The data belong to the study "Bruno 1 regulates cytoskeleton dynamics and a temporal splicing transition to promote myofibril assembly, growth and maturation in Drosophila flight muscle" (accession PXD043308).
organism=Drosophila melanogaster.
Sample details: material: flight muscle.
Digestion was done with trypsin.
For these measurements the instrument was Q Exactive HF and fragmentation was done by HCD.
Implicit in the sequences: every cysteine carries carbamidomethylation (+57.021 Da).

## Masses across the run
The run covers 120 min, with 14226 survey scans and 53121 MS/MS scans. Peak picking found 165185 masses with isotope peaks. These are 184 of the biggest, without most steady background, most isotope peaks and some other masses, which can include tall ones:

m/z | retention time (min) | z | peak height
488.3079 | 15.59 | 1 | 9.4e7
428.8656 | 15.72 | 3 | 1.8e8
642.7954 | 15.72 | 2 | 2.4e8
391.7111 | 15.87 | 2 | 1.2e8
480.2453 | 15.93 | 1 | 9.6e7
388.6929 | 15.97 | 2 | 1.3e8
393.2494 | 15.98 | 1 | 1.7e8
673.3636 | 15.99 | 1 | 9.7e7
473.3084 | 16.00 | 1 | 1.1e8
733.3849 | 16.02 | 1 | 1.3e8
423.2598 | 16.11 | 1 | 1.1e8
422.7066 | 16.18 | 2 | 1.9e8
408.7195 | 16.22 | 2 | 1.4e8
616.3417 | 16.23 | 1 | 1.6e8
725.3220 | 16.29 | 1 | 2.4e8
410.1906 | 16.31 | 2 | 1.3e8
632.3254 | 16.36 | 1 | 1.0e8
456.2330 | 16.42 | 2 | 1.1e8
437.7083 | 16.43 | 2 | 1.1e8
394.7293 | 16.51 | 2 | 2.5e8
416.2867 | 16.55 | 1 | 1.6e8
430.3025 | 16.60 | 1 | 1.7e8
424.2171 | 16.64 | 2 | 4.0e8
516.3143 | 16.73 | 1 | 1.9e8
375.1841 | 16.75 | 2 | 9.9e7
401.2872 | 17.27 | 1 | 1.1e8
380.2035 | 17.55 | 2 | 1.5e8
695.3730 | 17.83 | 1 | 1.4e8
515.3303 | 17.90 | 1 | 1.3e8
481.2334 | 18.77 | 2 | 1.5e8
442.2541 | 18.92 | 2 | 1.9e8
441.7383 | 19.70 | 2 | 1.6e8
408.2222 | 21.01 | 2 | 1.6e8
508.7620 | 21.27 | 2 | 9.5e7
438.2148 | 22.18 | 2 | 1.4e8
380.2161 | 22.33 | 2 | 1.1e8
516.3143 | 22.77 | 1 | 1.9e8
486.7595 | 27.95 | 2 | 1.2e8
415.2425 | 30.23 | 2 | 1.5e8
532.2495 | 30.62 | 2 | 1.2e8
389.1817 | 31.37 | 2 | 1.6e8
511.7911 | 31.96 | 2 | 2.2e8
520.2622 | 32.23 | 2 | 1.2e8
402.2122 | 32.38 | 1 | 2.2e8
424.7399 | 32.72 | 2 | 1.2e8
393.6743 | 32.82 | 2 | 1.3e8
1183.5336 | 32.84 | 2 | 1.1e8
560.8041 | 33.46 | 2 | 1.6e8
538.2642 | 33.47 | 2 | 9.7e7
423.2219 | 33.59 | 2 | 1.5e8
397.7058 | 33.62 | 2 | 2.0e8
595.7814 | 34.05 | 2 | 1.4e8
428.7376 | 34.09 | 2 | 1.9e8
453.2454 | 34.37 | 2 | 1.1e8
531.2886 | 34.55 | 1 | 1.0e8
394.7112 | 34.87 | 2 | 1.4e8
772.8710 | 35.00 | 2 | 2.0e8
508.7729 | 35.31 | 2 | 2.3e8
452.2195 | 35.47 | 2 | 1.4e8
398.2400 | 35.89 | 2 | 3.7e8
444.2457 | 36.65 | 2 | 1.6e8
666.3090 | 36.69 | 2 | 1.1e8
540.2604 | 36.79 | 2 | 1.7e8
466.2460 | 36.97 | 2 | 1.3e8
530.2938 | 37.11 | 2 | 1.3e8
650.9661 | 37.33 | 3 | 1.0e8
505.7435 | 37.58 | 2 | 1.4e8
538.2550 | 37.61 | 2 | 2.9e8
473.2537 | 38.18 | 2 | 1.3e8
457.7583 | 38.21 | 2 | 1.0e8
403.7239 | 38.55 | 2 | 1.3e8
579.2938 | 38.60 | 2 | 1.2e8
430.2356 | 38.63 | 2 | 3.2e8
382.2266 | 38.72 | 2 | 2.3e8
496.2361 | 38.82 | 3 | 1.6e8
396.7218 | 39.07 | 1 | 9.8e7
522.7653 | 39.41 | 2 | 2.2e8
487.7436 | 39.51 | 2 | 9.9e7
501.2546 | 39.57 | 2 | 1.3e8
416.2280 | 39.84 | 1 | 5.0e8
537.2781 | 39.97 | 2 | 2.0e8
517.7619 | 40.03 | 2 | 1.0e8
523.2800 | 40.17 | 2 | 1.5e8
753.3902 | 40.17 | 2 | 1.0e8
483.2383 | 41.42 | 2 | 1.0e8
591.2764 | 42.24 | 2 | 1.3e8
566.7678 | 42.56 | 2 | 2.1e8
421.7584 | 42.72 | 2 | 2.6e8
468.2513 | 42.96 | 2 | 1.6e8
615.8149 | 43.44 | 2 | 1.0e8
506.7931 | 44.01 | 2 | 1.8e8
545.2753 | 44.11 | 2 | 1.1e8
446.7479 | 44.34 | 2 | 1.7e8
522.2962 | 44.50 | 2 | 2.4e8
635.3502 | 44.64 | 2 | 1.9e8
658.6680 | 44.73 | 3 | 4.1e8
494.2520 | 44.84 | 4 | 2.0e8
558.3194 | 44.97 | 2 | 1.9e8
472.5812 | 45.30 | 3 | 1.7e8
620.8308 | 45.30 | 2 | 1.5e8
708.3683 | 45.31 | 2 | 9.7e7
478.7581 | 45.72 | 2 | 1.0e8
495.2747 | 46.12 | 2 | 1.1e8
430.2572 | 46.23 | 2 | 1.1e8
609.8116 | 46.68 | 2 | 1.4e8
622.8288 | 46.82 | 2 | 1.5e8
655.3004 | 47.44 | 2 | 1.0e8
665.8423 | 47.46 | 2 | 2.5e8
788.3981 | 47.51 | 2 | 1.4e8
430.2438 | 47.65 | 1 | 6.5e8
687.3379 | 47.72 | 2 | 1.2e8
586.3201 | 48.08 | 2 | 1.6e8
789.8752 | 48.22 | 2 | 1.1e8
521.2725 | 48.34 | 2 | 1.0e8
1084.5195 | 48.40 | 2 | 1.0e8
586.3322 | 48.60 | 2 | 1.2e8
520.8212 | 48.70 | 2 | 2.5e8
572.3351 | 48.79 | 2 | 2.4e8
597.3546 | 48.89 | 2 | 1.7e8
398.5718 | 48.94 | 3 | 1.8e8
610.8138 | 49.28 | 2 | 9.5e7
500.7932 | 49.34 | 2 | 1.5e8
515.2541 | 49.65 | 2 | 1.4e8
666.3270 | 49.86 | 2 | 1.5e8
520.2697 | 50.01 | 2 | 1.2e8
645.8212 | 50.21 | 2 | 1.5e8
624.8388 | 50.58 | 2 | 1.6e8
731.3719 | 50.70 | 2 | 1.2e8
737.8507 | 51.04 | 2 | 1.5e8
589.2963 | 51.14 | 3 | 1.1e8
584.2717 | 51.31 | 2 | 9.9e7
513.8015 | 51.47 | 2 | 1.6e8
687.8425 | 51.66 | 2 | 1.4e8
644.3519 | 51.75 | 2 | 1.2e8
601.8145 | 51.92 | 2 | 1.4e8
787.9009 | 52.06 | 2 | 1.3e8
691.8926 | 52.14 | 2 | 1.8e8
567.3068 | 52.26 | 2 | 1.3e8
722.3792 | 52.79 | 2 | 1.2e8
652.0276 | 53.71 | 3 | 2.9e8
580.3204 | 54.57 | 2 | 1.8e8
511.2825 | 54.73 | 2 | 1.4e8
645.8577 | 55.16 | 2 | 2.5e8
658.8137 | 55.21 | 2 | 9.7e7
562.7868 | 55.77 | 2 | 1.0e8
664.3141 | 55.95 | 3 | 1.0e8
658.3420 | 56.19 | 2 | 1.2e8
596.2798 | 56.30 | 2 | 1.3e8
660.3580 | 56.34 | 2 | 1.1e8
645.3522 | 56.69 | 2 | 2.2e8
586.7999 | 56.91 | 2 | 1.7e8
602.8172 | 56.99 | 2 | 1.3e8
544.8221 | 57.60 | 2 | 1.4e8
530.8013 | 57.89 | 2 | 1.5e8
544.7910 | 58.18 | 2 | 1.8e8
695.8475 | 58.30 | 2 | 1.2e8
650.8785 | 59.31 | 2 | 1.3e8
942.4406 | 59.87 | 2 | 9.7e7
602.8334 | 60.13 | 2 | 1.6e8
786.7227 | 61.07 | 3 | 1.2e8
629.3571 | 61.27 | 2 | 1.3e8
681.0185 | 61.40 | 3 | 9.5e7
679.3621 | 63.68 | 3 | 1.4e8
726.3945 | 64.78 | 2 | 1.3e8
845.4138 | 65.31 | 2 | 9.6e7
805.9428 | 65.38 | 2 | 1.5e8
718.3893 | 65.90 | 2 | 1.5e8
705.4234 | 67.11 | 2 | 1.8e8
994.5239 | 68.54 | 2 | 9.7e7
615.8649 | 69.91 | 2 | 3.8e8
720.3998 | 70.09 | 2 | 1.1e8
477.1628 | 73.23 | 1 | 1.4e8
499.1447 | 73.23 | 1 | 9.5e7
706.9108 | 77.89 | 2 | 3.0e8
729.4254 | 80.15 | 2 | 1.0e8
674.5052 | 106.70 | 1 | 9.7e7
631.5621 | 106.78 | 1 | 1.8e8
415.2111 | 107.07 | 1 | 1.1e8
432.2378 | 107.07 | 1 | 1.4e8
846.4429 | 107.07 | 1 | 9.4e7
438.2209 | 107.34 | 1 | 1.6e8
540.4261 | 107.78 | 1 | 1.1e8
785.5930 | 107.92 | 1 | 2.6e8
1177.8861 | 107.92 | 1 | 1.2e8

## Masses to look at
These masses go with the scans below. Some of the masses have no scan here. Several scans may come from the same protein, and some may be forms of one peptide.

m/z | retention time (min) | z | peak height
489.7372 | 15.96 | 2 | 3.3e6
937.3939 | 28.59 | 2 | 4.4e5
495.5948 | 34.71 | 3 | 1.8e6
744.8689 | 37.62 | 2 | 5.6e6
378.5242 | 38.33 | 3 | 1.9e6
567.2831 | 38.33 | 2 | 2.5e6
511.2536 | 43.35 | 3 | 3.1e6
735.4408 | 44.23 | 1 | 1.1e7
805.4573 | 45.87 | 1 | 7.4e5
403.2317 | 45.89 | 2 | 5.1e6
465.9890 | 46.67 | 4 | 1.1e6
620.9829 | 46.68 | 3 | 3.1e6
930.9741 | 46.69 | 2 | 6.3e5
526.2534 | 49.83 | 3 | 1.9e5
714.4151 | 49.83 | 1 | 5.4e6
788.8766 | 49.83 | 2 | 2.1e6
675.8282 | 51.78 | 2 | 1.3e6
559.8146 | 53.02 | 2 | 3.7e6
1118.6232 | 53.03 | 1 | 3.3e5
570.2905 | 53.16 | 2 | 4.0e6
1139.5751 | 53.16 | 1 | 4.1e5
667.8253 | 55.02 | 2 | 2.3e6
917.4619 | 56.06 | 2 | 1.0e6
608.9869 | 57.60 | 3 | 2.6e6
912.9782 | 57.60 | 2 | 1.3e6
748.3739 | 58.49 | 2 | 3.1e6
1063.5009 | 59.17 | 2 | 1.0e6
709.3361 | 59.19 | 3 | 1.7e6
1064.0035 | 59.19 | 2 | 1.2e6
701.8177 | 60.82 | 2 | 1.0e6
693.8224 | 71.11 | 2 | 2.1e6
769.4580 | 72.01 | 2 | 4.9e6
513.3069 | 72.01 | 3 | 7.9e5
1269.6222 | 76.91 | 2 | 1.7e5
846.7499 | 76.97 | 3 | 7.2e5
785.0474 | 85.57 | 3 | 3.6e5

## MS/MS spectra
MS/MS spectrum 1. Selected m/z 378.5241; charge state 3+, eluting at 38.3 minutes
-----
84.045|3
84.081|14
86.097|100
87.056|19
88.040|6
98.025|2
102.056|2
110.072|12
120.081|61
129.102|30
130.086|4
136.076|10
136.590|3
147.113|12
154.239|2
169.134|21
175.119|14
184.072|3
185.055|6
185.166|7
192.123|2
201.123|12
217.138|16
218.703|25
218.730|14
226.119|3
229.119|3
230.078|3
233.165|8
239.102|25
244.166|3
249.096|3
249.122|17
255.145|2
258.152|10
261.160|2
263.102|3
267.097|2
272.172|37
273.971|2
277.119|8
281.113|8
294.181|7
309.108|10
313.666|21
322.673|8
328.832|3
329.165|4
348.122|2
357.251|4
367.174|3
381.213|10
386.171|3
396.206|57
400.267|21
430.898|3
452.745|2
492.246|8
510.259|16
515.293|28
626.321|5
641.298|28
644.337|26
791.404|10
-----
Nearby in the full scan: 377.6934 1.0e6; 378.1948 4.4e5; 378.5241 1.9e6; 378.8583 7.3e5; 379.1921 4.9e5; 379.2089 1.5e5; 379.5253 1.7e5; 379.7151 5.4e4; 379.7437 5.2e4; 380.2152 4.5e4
Annotated peaks: 86.097 = immonium L/I; 120.081 = immonium F; 396.206 = y6++; 272.172 = y2; 515.293 = y4; 644.337 = y5; 400.267 = y3; 313.666 = y5-H2O++; 87.056 = a1; 249.122 = int(FE-CO); 510.259 = y8++; 84.081 = immonium K-NH3; 175.119 = y1; 201.123 = int(DL-CO); 258.152 = y4++; 791.404 = y6; 322.673 = y5++; 277.119 = int(FE); 233.165 = int(LF-CO); 88.040 = immonium D; 626.321 = y5-H2O; 136.590 = y2++; 229.119 = int(DL); 84.045 = immonium E-H2O; 230.078 = b2; 261.160 = int(LF); 255.145 = y2-NH3; 452.745 = y7++; 102.056 = immonium E; 192.123 = y3-NH3++
Leading candidate: NDLFEDKPR, 0.99
Source protein: Hsc70Cb, isoform G (Hsp110, M9MSL3)

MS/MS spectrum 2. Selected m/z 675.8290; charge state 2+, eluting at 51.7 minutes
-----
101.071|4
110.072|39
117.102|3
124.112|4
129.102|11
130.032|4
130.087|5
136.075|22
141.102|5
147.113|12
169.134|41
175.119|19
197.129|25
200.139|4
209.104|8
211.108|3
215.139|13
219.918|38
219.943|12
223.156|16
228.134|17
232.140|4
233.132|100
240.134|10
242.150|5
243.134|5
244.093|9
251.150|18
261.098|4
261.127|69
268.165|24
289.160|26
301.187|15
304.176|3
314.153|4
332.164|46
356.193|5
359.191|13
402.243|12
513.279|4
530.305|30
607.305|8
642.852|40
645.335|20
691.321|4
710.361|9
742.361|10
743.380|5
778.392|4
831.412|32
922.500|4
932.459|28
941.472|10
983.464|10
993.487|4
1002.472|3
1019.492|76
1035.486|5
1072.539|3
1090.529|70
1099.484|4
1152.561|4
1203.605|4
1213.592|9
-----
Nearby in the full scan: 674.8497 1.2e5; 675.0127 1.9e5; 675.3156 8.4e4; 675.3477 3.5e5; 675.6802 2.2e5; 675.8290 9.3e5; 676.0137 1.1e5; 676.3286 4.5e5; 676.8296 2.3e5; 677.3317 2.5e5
Annotated peaks: 233.132 = a2; 1019.492 = y9; 1090.529 = y10; 261.127 = b2; 332.164 = b3; 831.412 = y7; 530.305 = y5; 932.459 = y8; 289.160 = y3; 197.129 = b2-CH4SO; 268.165 = b3-CH4SO; 645.335 = y6; 175.119 = y1; 228.134 = int(IGG); 402.243 = y4; 244.093 = int(DQ); 356.193 = int(QIGG); 242.150 = int(QI); 101.071 = immonium Q; 314.153 = b3-H2O; 232.140 = y2; 1203.605 = y11; 513.279 = y5-NH3; 1002.472 = y9-NH3
Leading candidate: M(+15.99)LASTWDQIGGR, 0.99
Source protein: Hsc70Cb, isoform G (Hsp110, M9MSL3)

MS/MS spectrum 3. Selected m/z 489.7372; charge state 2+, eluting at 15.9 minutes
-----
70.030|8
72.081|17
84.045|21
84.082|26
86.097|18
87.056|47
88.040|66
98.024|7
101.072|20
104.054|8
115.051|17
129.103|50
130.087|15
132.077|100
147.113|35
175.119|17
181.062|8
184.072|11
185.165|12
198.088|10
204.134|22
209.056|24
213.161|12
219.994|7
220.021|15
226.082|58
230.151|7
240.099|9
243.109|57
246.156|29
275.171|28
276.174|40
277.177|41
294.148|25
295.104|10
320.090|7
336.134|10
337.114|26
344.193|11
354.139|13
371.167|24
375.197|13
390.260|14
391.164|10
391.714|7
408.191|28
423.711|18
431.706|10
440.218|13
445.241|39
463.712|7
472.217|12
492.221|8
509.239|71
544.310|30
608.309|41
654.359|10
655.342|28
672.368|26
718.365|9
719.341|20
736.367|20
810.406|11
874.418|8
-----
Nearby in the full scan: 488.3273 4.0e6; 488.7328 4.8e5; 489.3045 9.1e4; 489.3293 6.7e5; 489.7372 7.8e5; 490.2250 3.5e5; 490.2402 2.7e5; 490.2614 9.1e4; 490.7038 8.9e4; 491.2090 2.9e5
Annotated peaks: 509.239 = y4; 226.082 = b2-NH3; 243.109 = b2; 129.103 = y1-H2O; 87.056 = a1; 608.309 = y5; 445.241 = y4-CH4SO; 147.113 = y1; 544.310 = y5-CH4SO; 408.191 = y3; 672.368 = y6-CH4SO; 84.082 = immonium K-NH3; 294.148 = y2; 371.167 = b3; 84.045 = immonium Q-NH3; 719.341 = y6-NH3; 736.367 = y6; 101.072 = immonium Q; 423.711 = y7-H2O++; 72.081 = immonium V; 130.087 = y1-NH3; 354.139 = b3-NH3; 344.193 = y3-CH4SO; 391.164 = y3-NH3; 104.054 = immonium M; 230.151 = y2-CH4SO
Leading candidate: NQQVTNM(+15.99)K, 0.99
Source protein: Hsc70Cb, isoform G (Hsp110, M9MSL3)

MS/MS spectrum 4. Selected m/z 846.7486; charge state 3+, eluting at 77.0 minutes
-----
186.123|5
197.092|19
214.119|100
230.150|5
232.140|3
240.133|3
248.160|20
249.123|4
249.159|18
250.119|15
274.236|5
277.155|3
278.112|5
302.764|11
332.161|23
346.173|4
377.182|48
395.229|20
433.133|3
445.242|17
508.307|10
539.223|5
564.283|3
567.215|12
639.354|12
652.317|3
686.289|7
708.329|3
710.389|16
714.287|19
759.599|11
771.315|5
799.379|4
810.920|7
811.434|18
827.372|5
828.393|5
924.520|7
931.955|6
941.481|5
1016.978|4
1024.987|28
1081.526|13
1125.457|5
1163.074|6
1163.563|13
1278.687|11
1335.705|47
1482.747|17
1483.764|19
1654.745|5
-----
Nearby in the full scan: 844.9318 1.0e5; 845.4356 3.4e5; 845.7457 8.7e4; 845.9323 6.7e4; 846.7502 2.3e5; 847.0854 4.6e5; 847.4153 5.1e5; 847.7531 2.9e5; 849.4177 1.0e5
Annotated peaks: 214.119 = b2; 377.182 = b3; 1335.705 = y12; 1024.987 = y18++; 248.160 = y2; 395.229 = y3; 197.092 = b2-NH3; 249.159 = int(YL-CO); 811.434 = y7; 1482.747 = y13; 710.389 = y6; 250.119 = int(NY-CO); 1081.526 = y19++; 639.354 = y5; 1278.687 = y11; 508.307 = y4; 924.520 = y8; 1163.074 = y20++; 931.955 = y16++; 186.123 = a2; 230.150 = y2-H2O; 278.112 = int(NY); 249.123 = int(FT); 277.155 = int(YL)
Leading candidate: VNYLGEDQHFGPEQLTAMLFTK, 0.99
Source protein: Hsc70Cb, isoform G (Hsp110, M9MSL3)

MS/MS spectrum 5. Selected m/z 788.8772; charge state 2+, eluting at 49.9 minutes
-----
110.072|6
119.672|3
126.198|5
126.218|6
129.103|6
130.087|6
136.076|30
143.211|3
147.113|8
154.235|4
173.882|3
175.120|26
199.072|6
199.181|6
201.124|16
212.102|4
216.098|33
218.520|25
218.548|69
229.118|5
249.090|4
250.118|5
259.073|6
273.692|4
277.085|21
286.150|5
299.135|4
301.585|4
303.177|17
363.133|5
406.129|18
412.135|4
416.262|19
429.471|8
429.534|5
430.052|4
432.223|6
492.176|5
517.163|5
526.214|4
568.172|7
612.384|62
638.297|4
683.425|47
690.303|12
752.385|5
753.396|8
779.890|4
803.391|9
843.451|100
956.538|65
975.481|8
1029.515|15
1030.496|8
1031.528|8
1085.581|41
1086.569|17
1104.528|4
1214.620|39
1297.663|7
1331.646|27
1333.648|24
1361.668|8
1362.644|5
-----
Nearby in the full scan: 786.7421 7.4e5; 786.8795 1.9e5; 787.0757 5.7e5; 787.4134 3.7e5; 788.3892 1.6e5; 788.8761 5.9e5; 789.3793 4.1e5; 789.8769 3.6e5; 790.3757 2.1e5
Annotated peaks: 843.451 = y7; 956.538 = y8; 612.384 = y5; 683.425 = y6; 1085.581 = y9; 1214.620 = y10; 216.098 = b2; 175.120 = y1; 277.085 = int(M(+15.99)E); 416.262 = y3; 406.129 = int(M(+15.99)EE); 303.177 = y2; 1361.668 = y11; 1297.663 = y11-CH4SO; 259.073 = int(M(+15.99)E-H2O); 199.072 = b2-NH3; 286.150 = y2-NH3; 363.133 = b3; 492.176 = b4; 299.135 = b3-CH4SO; 249.090 = int(M(+15.99)E-CO)
Leading candidate: SQM(+15.99)EELCAPVLQR, 0.99
Source protein: Hsc70Cb, isoform G (Hsp110, M9MSL3)

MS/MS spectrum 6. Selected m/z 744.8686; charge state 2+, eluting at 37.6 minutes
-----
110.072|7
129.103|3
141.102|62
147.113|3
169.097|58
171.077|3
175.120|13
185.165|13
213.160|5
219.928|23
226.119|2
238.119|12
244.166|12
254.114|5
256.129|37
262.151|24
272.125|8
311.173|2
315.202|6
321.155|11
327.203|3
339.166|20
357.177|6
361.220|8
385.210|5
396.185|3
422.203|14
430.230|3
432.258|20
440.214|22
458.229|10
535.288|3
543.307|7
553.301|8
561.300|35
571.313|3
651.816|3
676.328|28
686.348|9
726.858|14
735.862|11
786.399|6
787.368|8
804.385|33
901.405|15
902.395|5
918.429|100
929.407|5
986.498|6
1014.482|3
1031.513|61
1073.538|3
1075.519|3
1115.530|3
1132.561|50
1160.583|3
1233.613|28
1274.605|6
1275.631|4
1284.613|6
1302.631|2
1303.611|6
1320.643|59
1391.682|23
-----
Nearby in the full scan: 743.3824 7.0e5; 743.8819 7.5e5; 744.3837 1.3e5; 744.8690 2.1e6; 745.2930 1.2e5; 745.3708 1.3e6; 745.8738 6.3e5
Annotated peaks: 918.429 = y8; 141.102 = a2; 1031.513 = y9; 1320.643 = y12; 169.097 = b2; 1132.561 = y10; 256.129 = b3; 561.300 = y5; 804.385 = y7; 1233.613 = y11; 676.328 = y6; 262.151 = y2; 1391.682 = y13; 440.214 = b5-H2O; 339.166 = b4-H2O; 432.258 = y4; 901.405 = y8-NH3; 175.120 = y1; 238.119 = b3-H2O; 735.862 = p-H2O++; 458.229 = b5; 361.220 = y3; 553.301 = b6-H2O; 357.177 = b4; 1303.611 = y12-NH3; 1014.482 = y9-NH3; 430.230 = a5; 571.313 = b6; 1115.530 = y10-NH3; 651.816 = y12-H2O++; 1302.631 = y12-H2O
Leading candidate: PASTTLNQDEAVSR, 0.99
Source protein: Hsc70Cb, isoform G (Hsp110, M9MSL3)

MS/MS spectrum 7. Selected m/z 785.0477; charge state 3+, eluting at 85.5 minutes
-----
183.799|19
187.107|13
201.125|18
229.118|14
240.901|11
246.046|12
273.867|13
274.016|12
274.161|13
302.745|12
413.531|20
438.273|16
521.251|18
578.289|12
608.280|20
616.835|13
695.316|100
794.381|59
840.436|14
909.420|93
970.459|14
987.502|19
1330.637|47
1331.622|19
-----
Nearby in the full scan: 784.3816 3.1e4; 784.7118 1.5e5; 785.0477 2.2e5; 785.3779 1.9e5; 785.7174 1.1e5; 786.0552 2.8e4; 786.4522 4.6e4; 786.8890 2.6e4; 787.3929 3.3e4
Annotated peaks: 695.316 = y6; 909.420 = y8; 794.381 = y7; 1330.637 = b11; 608.280 = y5; 987.502 = b8; 521.251 = y4; 201.125 = int(LD-CO); 438.273 = b4; 840.436 = b7; 229.118 = int(LD); 187.107 = int(VS)
Leading candidate: LPLNIECFLDDIDVSSSMQR isolated at M+1, 0.90
Source protein: Hsc70Cb, isoform G (Hsp110, M9MSL3)

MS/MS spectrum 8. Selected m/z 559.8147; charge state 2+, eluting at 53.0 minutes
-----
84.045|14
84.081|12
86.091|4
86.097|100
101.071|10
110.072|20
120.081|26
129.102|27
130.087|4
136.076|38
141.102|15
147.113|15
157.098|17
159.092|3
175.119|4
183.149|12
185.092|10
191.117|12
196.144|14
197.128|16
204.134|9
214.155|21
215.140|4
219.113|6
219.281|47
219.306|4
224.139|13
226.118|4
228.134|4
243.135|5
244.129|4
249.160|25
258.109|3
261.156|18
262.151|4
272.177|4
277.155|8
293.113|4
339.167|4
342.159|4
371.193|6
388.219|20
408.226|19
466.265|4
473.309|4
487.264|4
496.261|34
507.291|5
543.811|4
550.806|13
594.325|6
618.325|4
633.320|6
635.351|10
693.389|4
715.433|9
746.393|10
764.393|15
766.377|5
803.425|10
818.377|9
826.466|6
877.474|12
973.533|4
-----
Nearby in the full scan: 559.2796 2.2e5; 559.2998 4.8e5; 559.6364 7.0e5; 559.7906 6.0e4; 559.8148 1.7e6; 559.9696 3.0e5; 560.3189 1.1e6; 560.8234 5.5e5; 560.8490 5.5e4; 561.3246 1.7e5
Annotated peaks: 86.097 = immonium L/I; 129.102 = y1-H2O; 120.081 = immonium F; 214.155 = a2; 408.226 = y3; 261.156 = y2; 147.113 = y1; 764.393 = y6; 84.045 = immonium E-H2O; 224.139 = b2-H2O; 550.806 = p-H2O++; 877.474 = y7; 84.081 = immonium K-NH3; 635.351 = y5; 746.393 = y6-H2O; 101.071 = a1; 371.193 = int(IEQ); 594.325 = b5-H2O; 243.135 = int(IE); 507.291 = y4; 693.389 = b6-H2O; 130.087 = y1-NH3; 466.265 = b4-H2O; 973.533 = y8-NH3; 228.134 = int(QV); 487.264 = y8-NH3++; 618.325 = y5-NH3; 215.140 = int(IE-CO); 244.129 = y2-NH3; 258.109 = int(EQ)
Leading candidate: QLIEQVFNK, 0.99
Source protein: Hsc70Cb, isoform G (Hsp110, M9MSL3)

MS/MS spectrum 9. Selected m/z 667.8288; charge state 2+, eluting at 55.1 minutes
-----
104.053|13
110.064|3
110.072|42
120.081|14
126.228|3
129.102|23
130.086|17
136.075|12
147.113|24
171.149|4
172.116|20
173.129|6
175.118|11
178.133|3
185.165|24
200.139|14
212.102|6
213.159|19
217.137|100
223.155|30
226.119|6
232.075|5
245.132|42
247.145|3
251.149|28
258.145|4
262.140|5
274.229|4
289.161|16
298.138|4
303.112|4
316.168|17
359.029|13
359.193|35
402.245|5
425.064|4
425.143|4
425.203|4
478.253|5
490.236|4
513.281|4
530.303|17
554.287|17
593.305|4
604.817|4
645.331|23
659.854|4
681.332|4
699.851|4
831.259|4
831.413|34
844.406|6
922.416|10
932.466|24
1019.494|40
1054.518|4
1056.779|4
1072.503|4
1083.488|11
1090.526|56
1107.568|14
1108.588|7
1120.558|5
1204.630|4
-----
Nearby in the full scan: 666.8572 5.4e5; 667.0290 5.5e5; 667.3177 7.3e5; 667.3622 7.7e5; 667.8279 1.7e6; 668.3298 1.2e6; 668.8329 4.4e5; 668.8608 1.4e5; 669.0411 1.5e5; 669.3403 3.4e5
Against scan 2, the neutral mass is about 16.00 Da lighter. The peaks in common include scan 2's y3, y4, y5, y6, y7, y8, y9 and y10. Shifted by that mass: that scan's b2 to 245.132, b3 to 316.168.
Annotated peaks: 217.137 = a2; 1090.526 = y10; 245.132 = b2; 1019.494 = y9; 831.413 = y7; 932.466 = y8; 645.331 = y6; 530.303 = y5; 316.168 = b3; 289.161 = y3; 104.053 = immonium M; 175.118 = y1; 402.245 = y4; 593.305 = y11-H2O++; 513.281 = y5-NH3; 1072.503 = y10-H2O
Leading candidate: MLASTWDQIGGR, 0.99
Source protein: Hsc70Cb, isoform G (Hsp110, M9MSL3)

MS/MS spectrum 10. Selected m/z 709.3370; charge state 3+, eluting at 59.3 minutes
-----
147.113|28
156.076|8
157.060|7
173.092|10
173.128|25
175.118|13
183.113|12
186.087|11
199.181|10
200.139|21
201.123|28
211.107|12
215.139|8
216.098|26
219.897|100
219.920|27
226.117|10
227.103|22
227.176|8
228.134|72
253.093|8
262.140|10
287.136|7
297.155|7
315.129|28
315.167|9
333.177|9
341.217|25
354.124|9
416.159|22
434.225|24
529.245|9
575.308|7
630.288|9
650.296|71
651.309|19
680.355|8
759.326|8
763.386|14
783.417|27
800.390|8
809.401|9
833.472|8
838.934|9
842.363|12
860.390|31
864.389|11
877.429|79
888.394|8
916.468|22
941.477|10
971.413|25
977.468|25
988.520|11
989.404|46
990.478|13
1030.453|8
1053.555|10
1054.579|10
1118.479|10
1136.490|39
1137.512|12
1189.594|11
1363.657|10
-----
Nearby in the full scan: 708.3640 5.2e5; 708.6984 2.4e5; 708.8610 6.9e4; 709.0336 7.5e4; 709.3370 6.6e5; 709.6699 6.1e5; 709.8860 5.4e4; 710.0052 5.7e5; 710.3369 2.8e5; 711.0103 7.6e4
Annotated peaks: 877.429 = y8; 650.296 = y6; 1136.490 = b9; 860.390 = b7; 147.113 = y1; 341.217 = int(INI); 971.413 = b8-H2O; 434.225 = y4; 416.159 = b3; 763.386 = y7; 842.363 = b7-H2O; 1118.479 = b9-H2O; 262.140 = y2; 630.288 = b5; 529.245 = b4; 333.177 = y3; 315.167 = y3-H2O; 759.326 = b6
Leading candidate: YDHLTETEFINISETADK, 0.99
Source protein: Hsc70Cb, isoform G (Hsp110, M9MSL3)

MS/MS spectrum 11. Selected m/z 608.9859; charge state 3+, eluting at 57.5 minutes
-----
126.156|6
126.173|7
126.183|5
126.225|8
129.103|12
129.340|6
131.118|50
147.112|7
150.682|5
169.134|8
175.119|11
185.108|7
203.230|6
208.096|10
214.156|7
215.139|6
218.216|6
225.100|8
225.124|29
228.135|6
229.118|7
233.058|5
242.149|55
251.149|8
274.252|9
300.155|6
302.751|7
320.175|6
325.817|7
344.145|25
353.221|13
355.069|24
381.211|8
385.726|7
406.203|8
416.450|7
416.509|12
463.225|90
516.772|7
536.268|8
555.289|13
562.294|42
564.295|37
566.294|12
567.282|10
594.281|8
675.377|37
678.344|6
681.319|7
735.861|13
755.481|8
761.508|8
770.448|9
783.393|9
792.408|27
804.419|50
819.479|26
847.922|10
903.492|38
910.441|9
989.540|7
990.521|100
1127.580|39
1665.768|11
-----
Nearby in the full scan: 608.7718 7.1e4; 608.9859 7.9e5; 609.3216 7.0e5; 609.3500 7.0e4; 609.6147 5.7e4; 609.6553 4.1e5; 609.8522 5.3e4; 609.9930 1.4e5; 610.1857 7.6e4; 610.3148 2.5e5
Annotated peaks: 990.521 = y10; 463.225 = y5; 242.149 = b2; 804.419 = y8; 562.294 = y6; 1127.580 = y11; 903.492 = y9; 564.295 = y11++; 675.377 = y7; 225.124 = b2-NH3; 792.408 = y15++; 344.145 = int(LDD); 555.289 = y11-H2O++; 735.861 = y14++; 175.119 = y1; 847.922 = y16-NH3++; 567.282 = b5-H2O; 783.393 = y15-H2O++; 406.203 = y4; 251.149 = int(IH); 225.100 = int(HS); 214.156 = a2; 229.118 = int(LD); 678.344 = y13++
Leading candidate: LQLDDIHSVEIVGGSSR, 0.99
Source protein: Hsc70Cb, isoform G (Hsp110, M9MSL3)

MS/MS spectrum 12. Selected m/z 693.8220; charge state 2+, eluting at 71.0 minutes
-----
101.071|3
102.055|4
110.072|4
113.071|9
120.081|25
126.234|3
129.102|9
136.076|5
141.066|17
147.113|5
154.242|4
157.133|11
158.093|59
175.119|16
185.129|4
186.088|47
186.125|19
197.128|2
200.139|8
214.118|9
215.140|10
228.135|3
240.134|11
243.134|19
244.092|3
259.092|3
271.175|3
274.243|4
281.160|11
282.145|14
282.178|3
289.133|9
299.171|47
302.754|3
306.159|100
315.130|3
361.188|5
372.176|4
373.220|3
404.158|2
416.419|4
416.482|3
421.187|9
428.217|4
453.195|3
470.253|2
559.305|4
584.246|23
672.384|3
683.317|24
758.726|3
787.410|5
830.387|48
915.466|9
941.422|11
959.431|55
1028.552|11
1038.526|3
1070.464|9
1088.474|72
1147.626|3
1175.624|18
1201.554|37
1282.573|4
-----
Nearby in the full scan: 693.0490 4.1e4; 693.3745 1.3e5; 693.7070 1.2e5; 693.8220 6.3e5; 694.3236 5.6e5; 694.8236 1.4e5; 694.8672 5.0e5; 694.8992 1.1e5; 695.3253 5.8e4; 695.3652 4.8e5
Annotated peaks: 306.159 = y2; 1088.474 = y8; 158.093 = a2; 959.431 = y7; 830.387 = y6; 186.088 = b2; 299.171 = b3; 1201.554 = y9; 120.081 = immonium F; 683.317 = y5; 584.246 = y4; 243.134 = int(LE); 175.119 = y1; 282.145 = b3-NH3; 281.160 = b3-H2O; 157.133 = int(AL-CO); 941.422 = y7-H2O; 215.140 = int(LE-CO); 1070.464 = y8-H2O; 421.187 = y3; 289.133 = y2-NH3; 136.076 = immonium Y; 372.176 = int(LEE); 428.217 = b4; 185.129 = int(AL); 102.055 = immonium E; 271.175 = a3; 259.092 = int(EE); 404.158 = y3-NH3
Leading candidate: NALEEFVYDMR, 0.99
Source protein: Hsc70Cb, isoform G (Hsp110, M9MSL3)

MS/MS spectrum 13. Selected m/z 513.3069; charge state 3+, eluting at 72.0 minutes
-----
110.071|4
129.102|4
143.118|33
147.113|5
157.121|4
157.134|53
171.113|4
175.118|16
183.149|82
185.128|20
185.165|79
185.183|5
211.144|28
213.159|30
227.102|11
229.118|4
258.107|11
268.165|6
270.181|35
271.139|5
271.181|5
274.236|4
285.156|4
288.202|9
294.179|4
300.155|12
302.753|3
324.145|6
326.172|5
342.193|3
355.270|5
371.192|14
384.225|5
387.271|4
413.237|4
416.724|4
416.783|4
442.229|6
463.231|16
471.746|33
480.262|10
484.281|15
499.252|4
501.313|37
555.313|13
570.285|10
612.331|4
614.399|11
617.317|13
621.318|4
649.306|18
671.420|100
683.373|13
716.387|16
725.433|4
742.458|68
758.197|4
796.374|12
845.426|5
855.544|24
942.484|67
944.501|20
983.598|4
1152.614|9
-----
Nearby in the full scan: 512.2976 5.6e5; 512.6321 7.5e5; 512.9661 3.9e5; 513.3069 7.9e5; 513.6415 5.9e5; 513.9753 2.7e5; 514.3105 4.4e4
Annotated peaks: 671.420 = y6; 742.458 = y7; 157.134 = a2; 501.313 = y4; 855.544 = y8; 185.128 = b2; 175.118 = y1; 484.281 = b5; 371.192 = int(LDAA); 555.313 = b6; 683.373 = b7; 300.155 = int(LDA); 258.107 = int(DAA); 614.399 = y5; 288.202 = y2; 271.139 = int(AAQ); 384.225 = int(AAQI); 725.433 = y7-NH3; 387.271 = y3; 413.237 = b4; 285.156 = int(GLN); 983.598 = y9
Leading candidate: ALLDAAQIAGLNVLR, 0.99
Source protein: Hsc70Cb, isoform G (Hsp110, M9MSL3)
Likely co-fragmented peptide: LVGIPLPEVHWFK/3 at m/z 512.30, with 147.113 = y1; 213.159 = b2; 270.181 = b3; 294.179 = y2; 480.262 = y3; 617.317 = y4; 716.387 = y5; 845.426 = y6; 942.484 = y7; 1152.614 = y9

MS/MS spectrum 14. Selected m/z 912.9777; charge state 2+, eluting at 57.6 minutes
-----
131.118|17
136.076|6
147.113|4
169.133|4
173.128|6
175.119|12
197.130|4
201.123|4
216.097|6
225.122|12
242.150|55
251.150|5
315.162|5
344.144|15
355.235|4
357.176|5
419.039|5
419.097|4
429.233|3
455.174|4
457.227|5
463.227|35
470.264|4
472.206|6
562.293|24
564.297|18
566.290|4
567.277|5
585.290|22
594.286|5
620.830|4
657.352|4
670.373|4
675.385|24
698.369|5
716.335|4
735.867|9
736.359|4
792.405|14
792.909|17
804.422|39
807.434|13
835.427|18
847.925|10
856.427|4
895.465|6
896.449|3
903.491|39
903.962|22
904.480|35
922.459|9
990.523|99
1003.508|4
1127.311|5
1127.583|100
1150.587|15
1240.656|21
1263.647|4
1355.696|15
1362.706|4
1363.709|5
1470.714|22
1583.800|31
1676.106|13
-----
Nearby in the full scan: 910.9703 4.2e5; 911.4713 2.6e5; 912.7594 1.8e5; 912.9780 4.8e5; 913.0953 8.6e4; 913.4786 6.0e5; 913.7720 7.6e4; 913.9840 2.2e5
Same neutral mass as scan 11, at another charge and at about the same time. The peaks in common include that scan's y7, y8, y9, y10, y11, y11++, y14++ and y15++.
Annotated peaks: 1127.583 = y11; 990.523 = y10; 242.150 = b2; 903.491 = y9; 804.422 = y8; 904.480 = p-NH3++; 463.227 = y5; 1583.800 = y15; 675.385 = y7; 562.293 = y6; 585.290 = b5; 903.962 = p-H2O++; 1470.714 = y14; 1240.656 = y12; 835.427 = b7; 564.297 = y11++; 792.909 = y15++ 13C; 344.144 = int(LDD); 1355.696 = y13; 1150.587 = b10; 792.405 = y15++; 807.434 = a7; 225.122 = b2-NH3; 175.119 = y1; 847.925 = y16-NH3++; 922.459 = b8; 735.867 = y14++; 472.206 = int(QLDD); 251.150 = int(IH); 698.369 = b6; 1363.709 = b12 13C; 457.227 = int(LDDI); 357.176 = int(QLD); 567.277 = b5-H2O; 1263.647 = b11; 1362.706 = b12; 670.373 = a6; 470.264 = b4; 355.235 = b3; 856.427 = y16++; 1003.508 = b9-H2O; 620.830 = y12++; 429.233 = int(SVEI)
Leading candidate: LQLDDIHSVEIVGGSSR, 0.99
Source protein: Hsc70Cb, isoform G (Hsp110, M9MSL3)

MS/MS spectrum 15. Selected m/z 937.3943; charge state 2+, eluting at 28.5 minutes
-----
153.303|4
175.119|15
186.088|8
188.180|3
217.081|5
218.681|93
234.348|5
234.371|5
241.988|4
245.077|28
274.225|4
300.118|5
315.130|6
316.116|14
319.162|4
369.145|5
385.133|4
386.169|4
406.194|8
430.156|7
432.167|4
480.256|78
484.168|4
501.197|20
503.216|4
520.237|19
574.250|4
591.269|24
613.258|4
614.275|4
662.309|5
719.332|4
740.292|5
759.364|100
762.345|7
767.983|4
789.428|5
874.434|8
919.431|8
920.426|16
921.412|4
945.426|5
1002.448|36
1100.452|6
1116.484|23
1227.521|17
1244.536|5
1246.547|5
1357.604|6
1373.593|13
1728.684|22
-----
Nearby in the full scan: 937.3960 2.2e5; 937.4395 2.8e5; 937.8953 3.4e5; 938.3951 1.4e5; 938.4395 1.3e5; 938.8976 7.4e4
Annotated peaks: 759.364 = y8; 1002.448 = y11; 245.077 = b2; 591.269 = y6; 1116.484 = y12; 501.197 = b5; 520.237 = y5; 1227.521 = y13-NH3; 316.116 = b3; 1373.593 = y14; 186.088 = int(AN); 406.194 = y4; 430.156 = b4; 315.130 = int(EAN); 945.426 = y10; 217.081 = a2; 1244.536 = y13; 740.292 = b7-H2O; 662.309 = y7; 386.169 = int(EANA); 574.250 = y6-NH3; 503.216 = y5-NH3; 484.168 = b5-NH3; 319.162 = y3
Leading candidate: DEANAEQNGGEPAANSGDK, 0.99
Source protein: Hsc70Cb, isoform G (Hsp110, M9MSL3)

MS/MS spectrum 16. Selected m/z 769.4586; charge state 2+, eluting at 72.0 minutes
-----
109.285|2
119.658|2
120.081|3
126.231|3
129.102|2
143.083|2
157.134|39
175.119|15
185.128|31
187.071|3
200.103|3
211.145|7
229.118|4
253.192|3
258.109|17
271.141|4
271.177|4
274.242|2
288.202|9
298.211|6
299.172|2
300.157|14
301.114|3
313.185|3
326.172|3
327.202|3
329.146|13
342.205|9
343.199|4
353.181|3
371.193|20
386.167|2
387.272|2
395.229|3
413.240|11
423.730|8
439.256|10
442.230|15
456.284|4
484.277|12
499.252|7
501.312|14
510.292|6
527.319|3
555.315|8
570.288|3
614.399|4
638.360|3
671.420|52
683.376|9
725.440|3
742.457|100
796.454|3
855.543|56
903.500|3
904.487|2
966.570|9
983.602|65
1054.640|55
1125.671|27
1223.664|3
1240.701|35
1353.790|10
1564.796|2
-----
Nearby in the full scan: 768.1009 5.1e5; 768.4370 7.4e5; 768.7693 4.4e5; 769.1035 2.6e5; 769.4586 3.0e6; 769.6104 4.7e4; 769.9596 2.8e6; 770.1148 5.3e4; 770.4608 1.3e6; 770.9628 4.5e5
The same neutral mass as scan 13, at another charge and at about the same time. Recurring here: that scan's y2, y3, y4, y5, y6, y7, y8 and y9.
Annotated peaks: 742.457 = y7; 983.602 = y9; 855.543 = y8; 1054.640 = y10; 671.420 = y6; 157.134 = a2; 1240.701 = y12; 185.128 = b2; 1125.671 = y11; 371.193 = int(LDAA); 258.109 = int(DAA); 175.119 = y1; 501.312 = y4; 300.157 = int(LDA); 484.277 = b5; 413.240 = b4; 1353.790 = y13; 683.376 = b7; 342.205 = int(LLD); 966.570 = y9-NH3; 288.202 = y2; 555.315 = b6; 298.211 = b3; 614.399 = y5; 229.118 = int(LD); 271.141 = int(AAQ); 456.284 = a5; 271.177 = y2-NH3; 527.319 = a6; 327.202 = int(LNV); 200.103 = int(AQ); 187.071 = int(DA); 796.454 = b8; 313.185 = int(AQI); 395.229 = b4-H2O; 1223.664 = y12-NH3; 387.272 = y3; 143.083 = int(AA); 386.167 = int(DAAQ)
Leading candidate: ALLDAAQIAGLNVLR, 0.99
Source protein: Hsc70Cb, isoform G (Hsp110, M9MSL3)

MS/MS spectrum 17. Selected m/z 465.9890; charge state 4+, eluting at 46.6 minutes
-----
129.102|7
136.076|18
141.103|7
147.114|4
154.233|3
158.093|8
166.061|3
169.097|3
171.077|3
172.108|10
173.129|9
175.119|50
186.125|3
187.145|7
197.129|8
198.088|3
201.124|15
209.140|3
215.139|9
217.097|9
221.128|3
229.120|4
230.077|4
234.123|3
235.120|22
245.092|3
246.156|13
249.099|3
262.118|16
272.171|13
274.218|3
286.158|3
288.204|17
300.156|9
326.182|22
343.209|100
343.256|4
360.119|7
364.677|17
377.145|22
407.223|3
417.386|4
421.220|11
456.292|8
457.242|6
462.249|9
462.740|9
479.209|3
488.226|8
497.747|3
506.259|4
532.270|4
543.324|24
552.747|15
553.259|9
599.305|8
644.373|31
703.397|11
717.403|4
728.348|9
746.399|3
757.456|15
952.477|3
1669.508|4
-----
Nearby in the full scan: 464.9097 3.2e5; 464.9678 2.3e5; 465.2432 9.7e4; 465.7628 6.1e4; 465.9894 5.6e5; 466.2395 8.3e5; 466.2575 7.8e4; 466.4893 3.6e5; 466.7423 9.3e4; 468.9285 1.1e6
Annotated peaks: 343.209 = y3; 175.119 = y1; 644.373 = y6; 543.324 = y5; 235.120 = int(PH); 377.145 = b3; 326.182 = y3-NH3; 262.118 = b2; 757.456 = y7; 201.124 = int(SI); 552.747 = b9++; 246.156 = y2; 172.108 = y3++; 728.348 = int(PHVQHE); 462.249 = int(PHVQ); 173.129 = int(SI-CO); 215.139 = int(LT); 488.226 = b8++; 599.305 = int(PHVQH); 197.129 = int(LT-H2O); 158.093 = y1-NH3; 456.292 = y4; 141.103 = int(PA-CO); 360.119 = b3-NH3; 187.145 = int(LT-CO); 230.077 = int(ND); 169.097 = int(PA); 234.123 = a2; 245.092 = b2-NH3
Leading candidate: FNDPHVQHELTSIPAR, 0.99
Source protein: Hsc70Cb, isoform G (Hsp110, M9MSL3)

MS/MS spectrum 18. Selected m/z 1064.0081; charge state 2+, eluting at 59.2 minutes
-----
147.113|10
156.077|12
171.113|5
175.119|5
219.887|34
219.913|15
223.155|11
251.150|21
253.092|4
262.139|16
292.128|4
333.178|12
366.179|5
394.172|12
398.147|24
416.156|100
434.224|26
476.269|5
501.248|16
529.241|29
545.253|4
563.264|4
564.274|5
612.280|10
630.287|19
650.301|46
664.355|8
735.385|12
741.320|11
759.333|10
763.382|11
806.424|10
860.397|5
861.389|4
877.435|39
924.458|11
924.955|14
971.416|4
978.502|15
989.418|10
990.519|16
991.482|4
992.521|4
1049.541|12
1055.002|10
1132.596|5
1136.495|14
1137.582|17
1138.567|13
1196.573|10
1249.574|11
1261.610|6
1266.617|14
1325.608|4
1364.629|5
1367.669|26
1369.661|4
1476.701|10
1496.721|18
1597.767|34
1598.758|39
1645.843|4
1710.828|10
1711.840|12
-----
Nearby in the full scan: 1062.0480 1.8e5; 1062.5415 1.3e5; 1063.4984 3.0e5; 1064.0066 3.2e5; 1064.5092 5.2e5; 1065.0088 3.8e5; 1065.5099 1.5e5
Annotated peaks: 416.156 = b3; 650.301 = y6; 877.435 = y8; 1598.758 = y14 13C; 1597.767 = y14; 529.241 = b4; 434.224 = y4; 1367.669 = y12; 398.147 = b3-H2O; 251.150 = int(HL); 630.287 = b5; 1496.721 = y13; 1137.582 = y10; 990.519 = y9; 262.139 = y2; 501.248 = a4; 924.955 = y16++ 13C; 1136.495 = b9; 1266.617 = y11; 333.178 = y3; 1711.840 = y15 13C; 223.155 = int(HL-CO); 1249.574 = b10; 924.458 = y16++; 741.320 = b6-H2O; 763.382 = y7; 1710.828 = y15; 147.113 = y1; 759.333 = b6; 1476.701 = b12; 989.418 = b8; 1055.002 = p-NH3++; 612.280 = b5-H2O; 860.397 = y8-NH3; 366.179 = int(DHL); 563.264 = y5; 253.092 = int(DH); 971.416 = b8-H2O; 545.253 = y5-H2O
Leading candidate: YDHLTETEFINISETADK isolated at M+1, 0.99
Source protein: Hsc70Cb, isoform G (Hsp110, M9MSL3)

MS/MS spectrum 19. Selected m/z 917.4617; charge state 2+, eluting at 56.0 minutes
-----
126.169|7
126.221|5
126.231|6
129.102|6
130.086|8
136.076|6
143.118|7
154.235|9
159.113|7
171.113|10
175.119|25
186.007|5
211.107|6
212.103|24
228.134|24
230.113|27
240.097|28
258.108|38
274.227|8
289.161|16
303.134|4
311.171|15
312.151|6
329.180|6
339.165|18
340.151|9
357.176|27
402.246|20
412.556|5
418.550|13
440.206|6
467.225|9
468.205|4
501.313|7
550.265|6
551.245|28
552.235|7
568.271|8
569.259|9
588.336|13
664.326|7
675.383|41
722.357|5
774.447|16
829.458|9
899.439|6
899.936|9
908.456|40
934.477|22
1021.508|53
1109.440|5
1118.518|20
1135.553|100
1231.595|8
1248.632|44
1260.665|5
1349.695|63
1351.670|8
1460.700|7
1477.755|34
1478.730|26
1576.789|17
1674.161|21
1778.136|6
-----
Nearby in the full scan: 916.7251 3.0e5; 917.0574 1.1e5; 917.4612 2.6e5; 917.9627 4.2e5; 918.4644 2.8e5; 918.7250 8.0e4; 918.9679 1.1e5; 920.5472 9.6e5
Annotated peaks: 1135.553 = y10; 1349.695 = y12; 1021.508 = y9; 1248.632 = y11; 675.383 = y6; 908.456 = p-H2O++; 258.108 = b2; 1477.755 = y13; 240.097 = b2-H2O; 230.113 = a2; 357.176 = b3; 175.119 = y1; 228.134 = int(VQ); 934.477 = y8; 402.246 = y3; 1118.518 = y10-NH3; 339.165 = b3-H2O; 1576.789 = y14; 774.447 = y7; 289.161 = y2; 588.336 = y5; 569.259 = b5-NH3; 340.151 = b3-NH3; 467.225 = b4-H2O; 568.271 = y10++; 1231.595 = y11-NH3; 1460.700 = y13-NH3; 501.313 = y4; 329.180 = a3; 468.205 = b4-NH3
Leading candidate: QEVQTLNSCVSSVINR, 0.99
Source protein: Hsc70Cb, isoform G (Hsp110, M9MSL3)

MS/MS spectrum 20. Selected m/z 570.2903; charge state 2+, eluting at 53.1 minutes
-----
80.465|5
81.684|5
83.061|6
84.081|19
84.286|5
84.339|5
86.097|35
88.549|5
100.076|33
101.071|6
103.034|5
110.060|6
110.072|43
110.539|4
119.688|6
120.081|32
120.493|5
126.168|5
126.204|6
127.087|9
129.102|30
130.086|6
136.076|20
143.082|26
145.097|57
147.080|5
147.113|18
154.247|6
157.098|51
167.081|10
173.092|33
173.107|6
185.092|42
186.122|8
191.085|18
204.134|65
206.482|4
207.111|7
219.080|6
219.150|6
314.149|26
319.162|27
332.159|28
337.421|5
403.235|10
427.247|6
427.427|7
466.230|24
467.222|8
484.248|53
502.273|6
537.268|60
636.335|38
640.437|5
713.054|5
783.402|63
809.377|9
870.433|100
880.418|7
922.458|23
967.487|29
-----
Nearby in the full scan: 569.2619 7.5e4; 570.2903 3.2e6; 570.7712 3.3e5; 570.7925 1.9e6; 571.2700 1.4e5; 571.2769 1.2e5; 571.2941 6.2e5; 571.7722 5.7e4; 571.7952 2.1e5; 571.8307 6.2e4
Annotated peaks: 870.433 = y8; 204.134 = y2; 783.402 = y7; 537.268 = y5; 145.097 = a2; 484.248 = y9++; 157.098 = int(PS-CO); 185.092 = int(PS); 636.335 = y6; 173.092 = b2; 120.081 = immonium F; 129.102 = y1-H2O; 967.487 = y9; 332.159 = int(PSF); 319.162 = y3; 314.149 = int(PSF-H2O); 466.230 = y4; 84.081 = immonium K-NH3; 147.113 = y1; 167.081 = int(PS-H2O); 186.122 = y2-H2O; 130.086 = y1-NH3
Leading candidate: ATPSFVAFDGK, 0.99
Source protein: Hsc70Cb, isoform G (Hsp110, M9MSL3)

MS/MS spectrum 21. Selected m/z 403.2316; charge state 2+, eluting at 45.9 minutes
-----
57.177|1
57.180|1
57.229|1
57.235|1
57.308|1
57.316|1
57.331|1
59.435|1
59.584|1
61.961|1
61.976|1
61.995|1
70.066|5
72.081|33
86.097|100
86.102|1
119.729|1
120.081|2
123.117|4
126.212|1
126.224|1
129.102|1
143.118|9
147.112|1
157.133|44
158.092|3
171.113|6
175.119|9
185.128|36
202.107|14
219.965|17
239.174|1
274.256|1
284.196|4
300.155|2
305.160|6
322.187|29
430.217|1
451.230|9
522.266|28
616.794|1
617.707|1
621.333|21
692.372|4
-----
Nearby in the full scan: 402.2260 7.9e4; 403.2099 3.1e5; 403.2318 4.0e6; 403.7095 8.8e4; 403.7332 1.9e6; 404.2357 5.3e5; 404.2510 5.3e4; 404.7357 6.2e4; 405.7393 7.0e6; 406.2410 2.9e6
Annotated peaks: 86.097 = immonium L/I; 157.133 = a2; 185.128 = b2; 72.081 = immonium V; 322.187 = y2; 522.266 = y4; 621.333 = y5; 451.230 = y3; 175.119 = y1; 143.118 = int(AV-CO); 305.160 = y2-NH3; 171.113 = int(AV); 692.372 = y6; 284.196 = b3; 158.092 = y1-NH3; 120.081 = immonium F; 300.155 = int(VAE)
Leading candidate: LAVAEFR, 0.99
Source protein: Hsc70Cb, isoform G (Hsp110, M9MSL3)

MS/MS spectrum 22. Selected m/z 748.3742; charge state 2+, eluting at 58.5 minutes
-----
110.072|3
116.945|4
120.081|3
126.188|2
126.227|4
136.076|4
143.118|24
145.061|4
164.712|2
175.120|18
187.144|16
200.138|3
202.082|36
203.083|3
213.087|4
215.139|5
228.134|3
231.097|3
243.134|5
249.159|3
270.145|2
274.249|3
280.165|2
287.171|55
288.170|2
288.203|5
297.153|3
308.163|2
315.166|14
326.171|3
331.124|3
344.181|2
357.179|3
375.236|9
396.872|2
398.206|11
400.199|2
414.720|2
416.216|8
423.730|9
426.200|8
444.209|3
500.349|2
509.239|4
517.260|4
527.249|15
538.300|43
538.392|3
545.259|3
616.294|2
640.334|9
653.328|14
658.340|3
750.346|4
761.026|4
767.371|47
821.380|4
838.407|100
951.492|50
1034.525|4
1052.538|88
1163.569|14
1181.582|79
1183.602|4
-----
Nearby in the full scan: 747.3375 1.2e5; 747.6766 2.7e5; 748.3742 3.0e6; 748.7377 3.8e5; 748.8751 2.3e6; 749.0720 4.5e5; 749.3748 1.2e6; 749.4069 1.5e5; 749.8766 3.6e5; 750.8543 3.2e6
Annotated peaks: 838.407 = y7; 1052.538 = y9; 1181.582 = y10; 287.171 = a4; 951.492 = y8; 767.371 = y6; 538.300 = y4; 202.082 = b3; 175.120 = y1; 187.144 = int(TL-CO); 527.249 = b6-H2O; 315.166 = b4; 653.328 = y5; 1163.569 = y10-H2O; 640.334 = b7-H2O; 375.236 = y3; 426.200 = b5-H2O; 416.216 = a5; 288.203 = y2; 243.134 = int(IE); 215.139 = int(TL); 136.076 = immonium Y; 1034.525 = y9-H2O; 145.061 = b2; 821.380 = y7-NH3; 213.087 = int(ET-H2O); 517.260 = a6; 750.346 = y6-NH3; 231.097 = int(ET); 658.340 = b7; 444.209 = b5; 228.134 = int(GGI); 297.153 = b4-H2O; 357.179 = int(GGIE); 545.259 = b6; 326.171 = int(IET-H2O); 344.181 = int(IET)
Leading candidate: SGGIETLANDYSLR, 0.99
Source protein: Hsc70Cb, isoform G (Hsp110, M9MSL3)

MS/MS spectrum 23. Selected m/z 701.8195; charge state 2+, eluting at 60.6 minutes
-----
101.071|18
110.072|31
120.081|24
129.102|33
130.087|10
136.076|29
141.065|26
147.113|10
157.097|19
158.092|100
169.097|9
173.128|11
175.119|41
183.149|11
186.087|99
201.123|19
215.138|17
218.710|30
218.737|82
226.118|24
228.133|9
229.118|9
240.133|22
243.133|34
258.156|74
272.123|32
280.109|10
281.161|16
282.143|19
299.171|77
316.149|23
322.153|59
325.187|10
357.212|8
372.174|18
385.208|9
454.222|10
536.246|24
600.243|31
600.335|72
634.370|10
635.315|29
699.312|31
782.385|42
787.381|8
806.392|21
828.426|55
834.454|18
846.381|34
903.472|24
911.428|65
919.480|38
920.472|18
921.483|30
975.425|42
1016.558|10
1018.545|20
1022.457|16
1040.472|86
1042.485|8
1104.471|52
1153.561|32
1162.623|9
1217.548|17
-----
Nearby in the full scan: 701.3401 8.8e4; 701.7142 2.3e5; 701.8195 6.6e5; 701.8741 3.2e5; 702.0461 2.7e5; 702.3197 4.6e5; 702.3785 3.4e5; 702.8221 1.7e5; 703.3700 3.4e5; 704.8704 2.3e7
Relative to scan 12, this peptide measures about 15.99 Da heavier. Recurring here: scan 12's b2, b3 and y1. Shifted by that mass: that scan's y2 to 322.153, y4 to 600.243, y5 to 699.312, y6 to 846.381, y7 to 975.425.
Annotated peaks: 158.092 = a2; 186.087 = b2; 1040.472 = y8-CH4SO; 299.171 = b3; 258.156 = y2-CH4SO; 911.428 = y7-CH4SO; 322.153 = y2; 1104.471 = y8; 975.425 = y7; 782.385 = y6-CH4SO; 175.119 = y1; 846.381 = y6; 600.243 = y4; 699.312 = y5; 136.076 = immonium Y; 635.315 = y5-CH4SO; 120.081 = immonium F; 536.246 = y4-CH4SO; 282.143 = b3-NH3; 372.174 = int(LEE); 1217.548 = y9; 281.161 = b3-H2O
Leading candidate: NALEEFVYDM(+15.99)R, 0.99
Source protein: Hsc70Cb, isoform G (Hsp110, M9MSL3)
Likely co-fragmented peptide: GVDLVLNSLSEEK/2 at m/z 701.88, with 147.113 = y1; 157.097 = b2; 272.123 = b3; 385.208 = b4; 806.392 = y7; 1018.545 = y9

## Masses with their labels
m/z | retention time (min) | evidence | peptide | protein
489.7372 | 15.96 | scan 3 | NQQVTNM(+15.99)K | Hsp110
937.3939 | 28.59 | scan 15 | DEANAEQNGGEPAANSGDK | Hsp110
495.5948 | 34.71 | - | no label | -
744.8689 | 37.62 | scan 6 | PASTTLNQDEAVSR | Hsp110
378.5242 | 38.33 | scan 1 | NDLFEDKPR | Hsp110
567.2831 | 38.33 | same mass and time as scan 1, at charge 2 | NDLFEDKPR | Hsp110
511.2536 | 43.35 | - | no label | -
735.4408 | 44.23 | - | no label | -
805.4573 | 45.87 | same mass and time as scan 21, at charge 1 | LAVAEFR | Hsp110
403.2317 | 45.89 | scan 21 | LAVAEFR | Hsp110
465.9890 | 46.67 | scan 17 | FNDPHVQHELTSIPAR | Hsp110
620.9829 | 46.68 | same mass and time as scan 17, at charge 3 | FNDPHVQHELTSIPAR | Hsp110
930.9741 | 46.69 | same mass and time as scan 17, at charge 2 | FNDPHVQHELTSIPAR | Hsp110
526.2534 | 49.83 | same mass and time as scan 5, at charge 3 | SQM(+15.99)EELCAPVLQR | Hsp110
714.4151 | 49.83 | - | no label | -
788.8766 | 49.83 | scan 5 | SQM(+15.99)EELCAPVLQR | Hsp110
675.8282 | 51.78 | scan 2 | M(+15.99)LASTWDQIGGR | Hsp110
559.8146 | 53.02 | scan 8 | QLIEQVFNK | Hsp110
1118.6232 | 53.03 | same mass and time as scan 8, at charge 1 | QLIEQVFNK | Hsp110
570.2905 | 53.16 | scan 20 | ATPSFVAFDGK | Hsp110
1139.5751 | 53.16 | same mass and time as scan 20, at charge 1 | ATPSFVAFDGK | Hsp110
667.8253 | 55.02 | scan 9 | MLASTWDQIGGR | Hsp110
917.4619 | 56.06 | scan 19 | QEVQTLNSCVSSVINR | Hsp110
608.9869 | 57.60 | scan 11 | LQLDDIHSVEIVGGSSR | Hsp110
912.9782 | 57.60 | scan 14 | LQLDDIHSVEIVGGSSR | Hsp110
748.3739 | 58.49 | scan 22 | SGGIETLANDYSLR | Hsp110
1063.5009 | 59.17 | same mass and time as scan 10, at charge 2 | YDHLTETEFINISETADK | Hsp110
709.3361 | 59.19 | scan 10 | YDHLTETEFINISETADK | Hsp110
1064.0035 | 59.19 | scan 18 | YDHLTETEFINISETADK isolated at M+1 | Hsp110
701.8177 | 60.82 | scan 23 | NALEEFVYDM(+15.99)R | Hsp110
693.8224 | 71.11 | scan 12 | NALEEFVYDMR | Hsp110
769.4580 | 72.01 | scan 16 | ALLDAAQIAGLNVLR | Hsp110
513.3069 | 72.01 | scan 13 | ALLDAAQIAGLNVLR | Hsp110
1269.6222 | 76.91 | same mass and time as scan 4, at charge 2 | VNYLGEDQHFGPEQLTAMLFTK | Hsp110
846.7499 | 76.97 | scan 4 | VNYLGEDQHFGPEQLTAMLFTK | Hsp110
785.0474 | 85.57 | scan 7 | LPLNIECFLDDIDVSSSMQR isolated at M+1 | Hsp110

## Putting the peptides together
- Scans 1, 2, 3, 4, 5, 6, 7, 8, 9, 10, 11, 12, 13, 14, 15, 16, 17, 18, 19, 20, 21, 22 and 23: 18 peptides of Hsc70Cb, isoform G (Hsp110, M9MSL3). These scans cover residues 20-44, 54-61, 75-90, 103-124, 155-169, 186-194, 220-231, 281-313, 327-343, 349-371, 615-625, 708-714, 720-737, 767-782 and 798-816 of its 836 residues.